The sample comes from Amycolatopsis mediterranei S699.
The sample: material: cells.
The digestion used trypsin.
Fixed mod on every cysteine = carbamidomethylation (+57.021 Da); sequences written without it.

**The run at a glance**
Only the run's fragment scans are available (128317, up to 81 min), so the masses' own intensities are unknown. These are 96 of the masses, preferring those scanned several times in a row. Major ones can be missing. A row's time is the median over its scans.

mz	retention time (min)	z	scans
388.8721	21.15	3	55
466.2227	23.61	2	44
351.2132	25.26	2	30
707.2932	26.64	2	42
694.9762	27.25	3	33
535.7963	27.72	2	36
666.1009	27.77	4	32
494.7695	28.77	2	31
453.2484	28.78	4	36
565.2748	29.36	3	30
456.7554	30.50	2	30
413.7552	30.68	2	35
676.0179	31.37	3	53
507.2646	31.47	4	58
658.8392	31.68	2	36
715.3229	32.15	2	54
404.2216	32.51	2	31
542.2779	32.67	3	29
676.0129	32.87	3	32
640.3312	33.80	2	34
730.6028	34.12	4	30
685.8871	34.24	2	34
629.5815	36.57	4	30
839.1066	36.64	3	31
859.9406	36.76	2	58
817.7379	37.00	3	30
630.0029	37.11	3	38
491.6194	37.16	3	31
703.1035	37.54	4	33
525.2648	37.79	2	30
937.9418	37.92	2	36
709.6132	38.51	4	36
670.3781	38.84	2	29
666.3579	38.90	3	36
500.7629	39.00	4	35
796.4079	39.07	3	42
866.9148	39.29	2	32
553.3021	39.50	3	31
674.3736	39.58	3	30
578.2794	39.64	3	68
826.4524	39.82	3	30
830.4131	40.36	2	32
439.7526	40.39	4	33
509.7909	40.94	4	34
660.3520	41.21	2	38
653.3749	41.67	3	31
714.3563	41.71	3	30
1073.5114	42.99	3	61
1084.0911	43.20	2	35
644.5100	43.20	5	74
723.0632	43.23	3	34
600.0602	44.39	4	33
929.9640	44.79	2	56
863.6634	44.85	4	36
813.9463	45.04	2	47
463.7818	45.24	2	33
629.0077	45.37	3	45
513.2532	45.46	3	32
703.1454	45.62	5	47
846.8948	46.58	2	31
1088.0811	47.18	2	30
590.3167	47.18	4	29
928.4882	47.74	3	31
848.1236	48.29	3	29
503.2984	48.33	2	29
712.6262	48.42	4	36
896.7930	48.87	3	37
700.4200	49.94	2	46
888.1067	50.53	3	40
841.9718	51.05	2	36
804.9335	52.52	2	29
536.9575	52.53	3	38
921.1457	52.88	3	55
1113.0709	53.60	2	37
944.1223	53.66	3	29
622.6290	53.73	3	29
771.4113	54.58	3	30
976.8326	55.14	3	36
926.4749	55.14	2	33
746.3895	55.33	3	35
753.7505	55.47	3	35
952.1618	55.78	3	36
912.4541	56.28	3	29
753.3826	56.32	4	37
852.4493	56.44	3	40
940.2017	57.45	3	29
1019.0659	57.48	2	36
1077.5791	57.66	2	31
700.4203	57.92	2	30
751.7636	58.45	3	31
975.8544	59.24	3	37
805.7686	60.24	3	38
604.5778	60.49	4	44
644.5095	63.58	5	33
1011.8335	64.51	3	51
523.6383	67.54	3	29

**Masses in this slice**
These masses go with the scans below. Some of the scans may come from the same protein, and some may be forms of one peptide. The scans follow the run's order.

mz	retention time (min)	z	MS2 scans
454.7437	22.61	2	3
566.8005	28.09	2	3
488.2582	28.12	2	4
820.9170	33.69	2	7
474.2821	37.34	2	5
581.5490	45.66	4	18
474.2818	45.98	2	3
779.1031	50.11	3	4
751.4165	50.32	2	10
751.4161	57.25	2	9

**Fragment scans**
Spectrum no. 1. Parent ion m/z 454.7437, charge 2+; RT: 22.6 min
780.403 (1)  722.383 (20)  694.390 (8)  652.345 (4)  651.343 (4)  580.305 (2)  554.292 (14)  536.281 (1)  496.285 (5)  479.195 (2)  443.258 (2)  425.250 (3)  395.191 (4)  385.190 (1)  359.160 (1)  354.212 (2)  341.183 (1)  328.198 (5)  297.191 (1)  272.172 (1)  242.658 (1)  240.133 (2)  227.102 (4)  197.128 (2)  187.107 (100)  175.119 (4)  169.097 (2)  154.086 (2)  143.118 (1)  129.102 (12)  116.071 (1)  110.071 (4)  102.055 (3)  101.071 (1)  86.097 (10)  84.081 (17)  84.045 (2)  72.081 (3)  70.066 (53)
Proposed peptides:
  KGAAPEPAPA	0.99
Source protein: Dihydrolipoamide acetyltransferase component of pyruvate dehydrogenase complex (RAM_47275, A0A9R0PAP7)
Ions assigned: 70.07: P immonium | 84.05: E-H2O immonium | 84.08: K-NH3 immonium | 102.06: E immonium | 169.10: b2-NH3 | 187.11: y2 | 227.10: int(PE) | 240.13: b3-NH3 | 328.20: b4 | 395.19: int(APEP) | 425.25: b5 | 536.28: b6-H2O | 554.29: b6 | 651.34: b7 | 694.39: a8 | 722.38: b8

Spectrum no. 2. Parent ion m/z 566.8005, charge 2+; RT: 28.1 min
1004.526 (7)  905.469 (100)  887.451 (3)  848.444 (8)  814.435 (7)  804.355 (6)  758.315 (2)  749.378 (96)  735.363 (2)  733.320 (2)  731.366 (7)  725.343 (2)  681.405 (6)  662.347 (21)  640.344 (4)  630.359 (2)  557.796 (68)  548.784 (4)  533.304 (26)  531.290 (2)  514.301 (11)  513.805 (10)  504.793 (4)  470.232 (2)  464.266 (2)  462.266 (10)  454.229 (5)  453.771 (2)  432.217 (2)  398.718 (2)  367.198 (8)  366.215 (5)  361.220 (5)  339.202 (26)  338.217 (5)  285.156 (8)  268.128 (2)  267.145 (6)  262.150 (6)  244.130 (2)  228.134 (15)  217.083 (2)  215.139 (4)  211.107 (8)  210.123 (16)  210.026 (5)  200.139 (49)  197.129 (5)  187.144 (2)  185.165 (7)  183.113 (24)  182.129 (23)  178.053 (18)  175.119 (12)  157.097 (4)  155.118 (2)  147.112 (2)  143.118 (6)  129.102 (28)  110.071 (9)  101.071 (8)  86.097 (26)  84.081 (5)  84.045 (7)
Proposed peptides:
  QVGVSEATVSR	0.99
Source protein: LacI family transcriptional regulator (RAM_35485, A0A9R0UCA9)
Ions assigned: 84.05: E-H2O immonium | 101.07: a1 | 129.10: int(VG-CO) | 157.10: int(VG) | 175.12: y1 | 200.14: a2 | 210.12: b2-H2O | 211.11: b2-NH3 | 217.08: int(SE) | 228.13: b2 | 244.13: int(GVS) | 262.15: y2 | 267.15: b3-H2O | 268.13: b3-NH3 | 285.16: b3 | 361.22: y3 | 366.22: b4-H2O | 367.20: b4-NH3 | 454.23: b5-NH3 | 462.27: y4 | 533.30: y5 | 557.80: p-H2O(2+) | 662.35: y6 | 731.37: y7-H2O | 749.38: y7 | 848.44: y8 | 887.45: y9-H2O | 905.47: y9

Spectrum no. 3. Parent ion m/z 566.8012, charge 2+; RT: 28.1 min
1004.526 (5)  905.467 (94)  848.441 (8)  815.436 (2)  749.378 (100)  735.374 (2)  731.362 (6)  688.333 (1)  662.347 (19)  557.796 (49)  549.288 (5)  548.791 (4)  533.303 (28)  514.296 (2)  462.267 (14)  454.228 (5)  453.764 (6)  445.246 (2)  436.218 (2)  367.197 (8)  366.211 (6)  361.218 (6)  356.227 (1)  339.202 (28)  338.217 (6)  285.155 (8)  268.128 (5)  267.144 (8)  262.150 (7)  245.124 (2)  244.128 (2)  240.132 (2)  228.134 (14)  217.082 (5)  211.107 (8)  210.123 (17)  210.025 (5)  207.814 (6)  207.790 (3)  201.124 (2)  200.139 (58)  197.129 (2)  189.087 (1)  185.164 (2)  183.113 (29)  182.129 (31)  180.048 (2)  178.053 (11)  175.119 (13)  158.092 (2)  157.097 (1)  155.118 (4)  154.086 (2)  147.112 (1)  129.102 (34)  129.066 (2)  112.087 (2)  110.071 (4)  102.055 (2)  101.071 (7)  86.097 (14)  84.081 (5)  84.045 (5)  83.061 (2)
Same precursor as scan 2 and at about the same time. Shared peaks include scan 2's y2, y3, y4, y5, y6, y7, y8 and y9.
Proposed peptides:
  QVGVSEATVSR	0.99
Source protein: LacI family transcriptional regulator (RAM_35485, A0A9R0UCA9)
Ions assigned: 84.05: E-H2O immonium | 101.07: a1 | 102.06: E immonium | 112.09: R-NH3 immonium | 129.10: int(VG-CO) | 157.10: int(VG) | 158.09: y1-NH3 | 175.12: y1 | 183.11: int(TV-H2O) | 189.09: int(SE-CO) | 200.14: a2 | 201.12: int(TV) | 210.12: b2-H2O | 211.11: b2-NH3 | 217.08: int(SE) | 228.13: b2 | 244.13: int(GVS) | 245.12: y2-NH3 | 262.15: y2 | 267.14: b3-H2O | 268.13: b3-NH3 | 285.16: b3 | 361.22: y3 | 366.21: b4-H2O | 367.20: b4-NH3 | 454.23: b5-NH3 | 462.27: y4 | 533.30: y5 | 557.80: p-H2O(2+) | 662.35: y6 | 731.36: y7-H2O | 749.38: y7 | 848.44: y8 | 905.47: y9 | 1004.53: y10

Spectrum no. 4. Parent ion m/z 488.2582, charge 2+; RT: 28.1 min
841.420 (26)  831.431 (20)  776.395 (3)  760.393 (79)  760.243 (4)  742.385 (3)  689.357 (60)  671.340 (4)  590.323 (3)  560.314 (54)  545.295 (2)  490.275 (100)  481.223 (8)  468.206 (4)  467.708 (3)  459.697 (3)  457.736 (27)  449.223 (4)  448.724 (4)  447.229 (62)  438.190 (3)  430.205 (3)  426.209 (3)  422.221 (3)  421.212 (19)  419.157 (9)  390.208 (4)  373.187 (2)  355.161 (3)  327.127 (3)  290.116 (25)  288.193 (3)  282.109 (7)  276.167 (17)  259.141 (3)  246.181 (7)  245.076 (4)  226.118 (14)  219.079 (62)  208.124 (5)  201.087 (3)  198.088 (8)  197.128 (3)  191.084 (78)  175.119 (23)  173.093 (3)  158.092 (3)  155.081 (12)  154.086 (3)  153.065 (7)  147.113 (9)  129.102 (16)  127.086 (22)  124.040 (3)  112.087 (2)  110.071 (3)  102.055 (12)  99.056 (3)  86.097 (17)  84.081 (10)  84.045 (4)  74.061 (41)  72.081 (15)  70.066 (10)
Proposed peptides: none found

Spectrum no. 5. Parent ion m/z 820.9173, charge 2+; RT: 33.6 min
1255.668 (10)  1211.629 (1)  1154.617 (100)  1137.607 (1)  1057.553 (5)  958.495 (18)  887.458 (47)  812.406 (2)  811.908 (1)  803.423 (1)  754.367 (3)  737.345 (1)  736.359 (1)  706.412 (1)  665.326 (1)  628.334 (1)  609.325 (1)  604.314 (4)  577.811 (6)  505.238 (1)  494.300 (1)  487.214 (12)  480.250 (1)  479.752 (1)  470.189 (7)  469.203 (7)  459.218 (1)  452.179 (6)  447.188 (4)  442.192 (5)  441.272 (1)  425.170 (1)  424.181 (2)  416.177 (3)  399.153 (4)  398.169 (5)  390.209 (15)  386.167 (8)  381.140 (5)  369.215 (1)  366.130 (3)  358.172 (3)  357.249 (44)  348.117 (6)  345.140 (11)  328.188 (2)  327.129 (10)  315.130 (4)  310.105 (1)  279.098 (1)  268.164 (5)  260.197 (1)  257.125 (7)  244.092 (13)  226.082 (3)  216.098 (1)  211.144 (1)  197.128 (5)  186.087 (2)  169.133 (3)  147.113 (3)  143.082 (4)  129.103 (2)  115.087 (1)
Proposed peptides:
  AANETPVAPSVVDSGAR	0.99
Source protein: Dihydrolipoamide acetyltransferase component of pyruvate dehydrogenase complex (RAM_47275, A0A9R0PAP7)
Ions assigned: 115.09: a2 | 143.08: b2 | 169.13: int(PV-CO) | 186.09: int(AN) | 197.13: int(PV) | 216.10: int(SGA) | 226.08: int(NE-H2O) | 244.09: int(NE) | 257.13: b3 | 268.16: int(PVA) | 315.13: int(ANE) | 327.13: int(NET-H2O) | 345.14: int(NET) | 358.17: a4 | 369.22: int(TPVA) | 386.17: b4 | 390.21: y4 | 416.18: int(ANET) | 442.19: int(NETP) | 459.22: a5 | 469.20: b5-H2O | 470.19: b5-NH3 | 479.75: y10(2+) | 480.25: y10(2+) 13C | 487.21: b5 | 505.24: y5 | 577.81: y12(2+) | 604.31: y6 | 628.33: y13(2+) | 665.33: b7-H2O | 736.36: b8-H2O | 737.35: b8-NH3 | 754.37: b8 | 811.91: p-H2O(2+) | 812.41: p-NH3(2+) | 887.46: y9 | 958.50: y10 | 1057.55: y11 | 1154.62: y12 | 1255.67: y13

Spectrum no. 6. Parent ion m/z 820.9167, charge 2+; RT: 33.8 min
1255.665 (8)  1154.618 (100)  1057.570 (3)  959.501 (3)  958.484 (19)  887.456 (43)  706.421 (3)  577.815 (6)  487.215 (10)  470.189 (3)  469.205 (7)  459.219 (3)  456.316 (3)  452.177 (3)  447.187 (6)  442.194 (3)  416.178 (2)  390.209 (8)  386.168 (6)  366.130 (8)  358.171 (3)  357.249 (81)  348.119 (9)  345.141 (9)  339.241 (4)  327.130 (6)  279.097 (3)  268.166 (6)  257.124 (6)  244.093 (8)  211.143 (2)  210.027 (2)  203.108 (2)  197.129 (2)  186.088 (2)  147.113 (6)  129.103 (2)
The same precursor as scan 5 and at about the same time. The peaks in common include that scan's b5, y4, y9, y10, y11, y12, y12(2+) and y13.
Proposed peptides:
  AANETPVAPSVVDSGAR	0.90
Source protein: Dihydrolipoamide acetyltransferase component of pyruvate dehydrogenase complex (RAM_47275, A0A9R0PAP7)
Ions assigned: 186.09: int(AN) | 197.13: int(PV) | 244.09: int(NE) | 257.12: b3 | 268.17: int(PVA) | 327.13: int(NET-H2O) | 345.14: int(NET) | 358.17: a4 | 386.17: b4 | 390.21: y4 | 416.18: int(ANET) | 442.19: int(NETP) | 459.22: a5 | 469.21: b5-H2O | 470.19: b5-NH3 | 487.22: b5 | 577.82: y12(2+) | 887.46: y9 | 958.48: y10 | 1057.57: y11 | 1154.62: y12 | 1255.67: y13

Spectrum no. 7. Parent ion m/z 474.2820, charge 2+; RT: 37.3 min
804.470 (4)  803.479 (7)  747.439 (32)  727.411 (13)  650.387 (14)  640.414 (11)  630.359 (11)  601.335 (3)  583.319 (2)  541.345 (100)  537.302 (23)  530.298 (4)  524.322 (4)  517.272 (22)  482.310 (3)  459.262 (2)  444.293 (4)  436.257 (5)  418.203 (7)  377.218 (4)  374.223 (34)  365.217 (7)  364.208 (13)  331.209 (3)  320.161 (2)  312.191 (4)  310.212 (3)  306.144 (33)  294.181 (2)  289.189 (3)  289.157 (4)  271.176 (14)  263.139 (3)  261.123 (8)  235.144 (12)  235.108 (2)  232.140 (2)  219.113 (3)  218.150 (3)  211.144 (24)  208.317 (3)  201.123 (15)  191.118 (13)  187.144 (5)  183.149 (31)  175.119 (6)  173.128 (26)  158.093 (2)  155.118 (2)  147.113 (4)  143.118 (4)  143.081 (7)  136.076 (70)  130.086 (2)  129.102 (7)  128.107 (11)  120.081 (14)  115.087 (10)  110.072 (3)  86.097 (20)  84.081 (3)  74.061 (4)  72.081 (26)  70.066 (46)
Proposed peptides:
  VTPLTFAAK	0.99
Source protein: Dihydrolipoamide acetyltransferase component of pyruvate dehydrogenase complex (RAM_47275, A0A9R0PAP7)
Ions assigned: 70.07: P immonium | 72.08: V immonium | 74.06: T immonium | 84.08: K-NH3 immonium | 86.10: L/I immonium | 120.08: F immonium | 129.10: y1-H2O | 130.09: y1-NH3 | 147.11: y1 | 173.13: a2 | 201.12: b2 | 218.15: y2 | 271.18: y3-H2O | 289.19: y3 | 294.18: int(TPL-H2O) | 312.19: int(TPL) | 320.16: int(TFA) | 365.22: y7-H2O(2+) | 374.22: y7(2+) | 436.26: y4 | 459.26: int(PLTF) | 530.30: int(PLTFA) | 537.30: y5 | 601.34: int(PLTFAA) | 650.39: y6 | 747.44: y7
Likely interfering peptide: AAYVPLVGR [z=2] - 143.08: b2 | 175.12: y1 | 232.14: y2 | 306.14: b3 | 331.21: y3 | 444.29: y4 | 541.35: y5 | 640.41: y6 | 803.48: y7

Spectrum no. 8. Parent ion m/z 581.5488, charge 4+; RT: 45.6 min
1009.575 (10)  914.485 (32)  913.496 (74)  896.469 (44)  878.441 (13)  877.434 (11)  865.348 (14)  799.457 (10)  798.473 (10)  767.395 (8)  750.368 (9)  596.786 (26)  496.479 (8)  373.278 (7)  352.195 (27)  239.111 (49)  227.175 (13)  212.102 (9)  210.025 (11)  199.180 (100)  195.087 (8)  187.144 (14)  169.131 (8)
Proposed peptides: unassigned

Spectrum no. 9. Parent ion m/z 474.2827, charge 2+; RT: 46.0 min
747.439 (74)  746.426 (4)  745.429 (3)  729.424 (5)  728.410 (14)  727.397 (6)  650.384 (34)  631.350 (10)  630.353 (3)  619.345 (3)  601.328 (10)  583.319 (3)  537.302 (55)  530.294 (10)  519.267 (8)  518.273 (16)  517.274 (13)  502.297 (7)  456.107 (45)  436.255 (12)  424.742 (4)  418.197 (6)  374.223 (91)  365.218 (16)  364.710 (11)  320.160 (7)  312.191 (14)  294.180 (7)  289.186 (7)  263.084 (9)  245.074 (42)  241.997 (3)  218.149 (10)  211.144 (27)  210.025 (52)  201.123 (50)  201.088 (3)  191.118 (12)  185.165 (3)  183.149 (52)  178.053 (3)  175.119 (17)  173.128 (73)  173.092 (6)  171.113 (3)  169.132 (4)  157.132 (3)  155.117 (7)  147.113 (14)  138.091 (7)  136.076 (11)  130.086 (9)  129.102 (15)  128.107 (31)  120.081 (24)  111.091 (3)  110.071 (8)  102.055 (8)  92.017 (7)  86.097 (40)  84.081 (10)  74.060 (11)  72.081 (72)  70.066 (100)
Same precursor as scan 7, but 9 min later. Recurring here: scan 7's y1, y2, y3, y4, y5, y6, y7 and y7(2+).
Proposed peptides:
  VTPLTFAAK	0.99
Source protein: Dihydrolipoamide acetyltransferase component of pyruvate dehydrogenase complex (RAM_47275, A0A9R0PAP7)
Ions assigned: 70.07: P immonium | 72.08: V immonium | 74.06: T immonium | 84.08: K-NH3 immonium | 86.10: L/I immonium | 120.08: F immonium | 129.10: y1-H2O | 130.09: y1-NH3 | 147.11: y1 | 173.13: a2 | 183.15: int(PL-CO) | 201.12: b2 | 211.14: int(PL) | 218.15: y2 | 289.19: y3 | 294.18: int(TPL-H2O) | 312.19: int(TPL) | 320.16: int(TFA) | 365.22: y7-H2O(2+) | 374.22: y7(2+) | 436.26: y4 | 530.29: int(PLTFA) | 537.30: y5 | 650.38: y6 | 729.42: y7-H2O | 747.44: y7

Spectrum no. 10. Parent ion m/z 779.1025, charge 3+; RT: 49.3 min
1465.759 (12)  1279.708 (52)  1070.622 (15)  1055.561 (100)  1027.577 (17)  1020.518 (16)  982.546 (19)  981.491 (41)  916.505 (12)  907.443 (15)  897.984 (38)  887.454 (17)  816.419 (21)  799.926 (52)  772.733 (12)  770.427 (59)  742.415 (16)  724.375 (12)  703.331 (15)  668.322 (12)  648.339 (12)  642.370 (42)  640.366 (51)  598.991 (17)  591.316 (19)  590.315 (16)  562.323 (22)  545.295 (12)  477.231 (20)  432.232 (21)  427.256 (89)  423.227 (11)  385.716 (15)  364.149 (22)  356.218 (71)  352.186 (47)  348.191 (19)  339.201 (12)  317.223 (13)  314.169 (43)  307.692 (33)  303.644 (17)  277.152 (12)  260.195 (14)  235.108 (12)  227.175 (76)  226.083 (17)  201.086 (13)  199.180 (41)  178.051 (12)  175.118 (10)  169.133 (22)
Proposed peptides: unassigned

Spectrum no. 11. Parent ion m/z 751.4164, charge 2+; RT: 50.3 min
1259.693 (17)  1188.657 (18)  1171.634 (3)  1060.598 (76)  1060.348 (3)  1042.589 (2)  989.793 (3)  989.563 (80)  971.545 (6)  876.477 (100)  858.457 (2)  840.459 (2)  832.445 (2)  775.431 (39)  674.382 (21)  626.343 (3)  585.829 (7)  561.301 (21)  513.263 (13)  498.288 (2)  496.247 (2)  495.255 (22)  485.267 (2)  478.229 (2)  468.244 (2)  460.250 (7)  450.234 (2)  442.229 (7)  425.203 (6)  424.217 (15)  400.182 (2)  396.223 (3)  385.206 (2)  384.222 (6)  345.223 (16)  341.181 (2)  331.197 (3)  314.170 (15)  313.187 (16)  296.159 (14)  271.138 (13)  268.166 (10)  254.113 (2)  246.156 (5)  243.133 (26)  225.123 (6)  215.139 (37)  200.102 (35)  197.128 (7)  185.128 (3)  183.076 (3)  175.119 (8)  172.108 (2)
Proposed peptides:
  ELAQALTTLTDVAR	0.99
Source protein: Dihydrolipoamide acetyltransferase component of pyruvate dehydrogenase complex (RAM_47275, A0A9R0PAP7)
Ions assigned: 172.11: int(AQ-CO) | 175.12: y1 | 185.13: int(LA) | 200.10: int(AQ) | 215.14: a2 | 225.12: b2-H2O | 243.13: b2 | 246.16: y2 | 271.14: int(AQA) | 296.16: b3-H2O | 313.19: int(LAQ) | 314.17: b3 | 345.22: y3 | 384.22: int(LAQA) | 424.22: b4-H2O | 425.20: b4-NH3 | 442.23: b4 | 460.25: y4 | 485.27: a5 | 495.26: b5-H2O | 513.26: b5 | 561.30: y5 | 585.83: y11-H2O(2+) | 626.34: b6 | 674.38: y6 | 775.43: y7 | 858.46: y8-H2O | 876.48: y8 | 971.55: y9-H2O | 989.56: y9 | 1042.59: b10 | 1060.60: y10 | 1171.63: y11-NH3 | 1188.66: y11 | 1259.69: y12

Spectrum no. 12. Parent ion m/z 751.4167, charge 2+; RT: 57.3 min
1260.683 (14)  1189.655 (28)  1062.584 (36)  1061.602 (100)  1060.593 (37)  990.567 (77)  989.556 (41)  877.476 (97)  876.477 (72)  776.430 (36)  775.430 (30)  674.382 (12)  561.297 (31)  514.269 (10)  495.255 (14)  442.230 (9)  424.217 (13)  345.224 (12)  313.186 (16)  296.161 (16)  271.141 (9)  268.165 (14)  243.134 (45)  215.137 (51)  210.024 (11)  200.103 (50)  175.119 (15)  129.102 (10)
The same precursor as scan 11, but 7 min later. The peaks in common include that scan's y1, y3, y5, y6, y7, y8, y9 and y10.
Proposed peptides:
  ELAQALTTLTDVAR	0.99
Source protein: Dihydrolipoamide acetyltransferase component of pyruvate dehydrogenase complex (RAM_47275, A0A9R0PAP7)
Ions assigned: 175.12: y1 | 200.10: int(AQ) | 215.14: a2 | 243.13: b2 | 271.14: int(AQA) | 296.16: b3-H2O | 313.19: int(LAQ) | 345.22: y3 | 424.22: b4-H2O | 442.23: b4 | 495.26: b5-H2O | 561.30: y5 | 674.38: y6 | 775.43: y7 | 876.48: y8 | 989.56: y9 | 1060.59: y10

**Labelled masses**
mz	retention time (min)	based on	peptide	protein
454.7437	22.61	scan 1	KGAAPEPAPA	Dihydrolipoamide acetyltransferase component of pyruvate dehydrogenase complex (A0A9R0PAP7)
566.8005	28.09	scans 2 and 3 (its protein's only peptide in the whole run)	QVGVSEATVSR	LacI family transcriptional regulator (A0A9R0UCA9) (rests on one peptide)
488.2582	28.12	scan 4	unknown	-
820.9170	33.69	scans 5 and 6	AANETPVAPSVVDSGAR	Dihydrolipoamide acetyltransferase component of pyruvate dehydrogenase complex (A0A9R0PAP7)
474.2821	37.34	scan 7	VTPLTFAAK	Dihydrolipoamide acetyltransferase component of pyruvate dehydrogenase complex (A0A9R0PAP7)
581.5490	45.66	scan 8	unknown	-
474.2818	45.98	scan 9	VTPLTFAAK	Dihydrolipoamide acetyltransferase component of pyruvate dehydrogenase complex (A0A9R0PAP7)
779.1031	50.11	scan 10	unknown	-
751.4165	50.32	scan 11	ELAQALTTLTDVAR	Dihydrolipoamide acetyltransferase component of pyruvate dehydrogenase complex (A0A9R0PAP7)
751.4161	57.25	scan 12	ELAQALTTLTDVAR	Dihydrolipoamide acetyltransferase component of pyruvate dehydrogenase complex (A0A9R0PAP7)

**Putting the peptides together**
- Scans 1, 5, 6, 7, 9, 11 and 12: 4 peptides of Dihydrolipoamide acetyltransferase component of pyruvate dehydrogenase complex (RAM_47275, A0A9R0PAP7). These scans cover residues 111-120, 175-191, 247-255 and 311-324 of its 421 residues.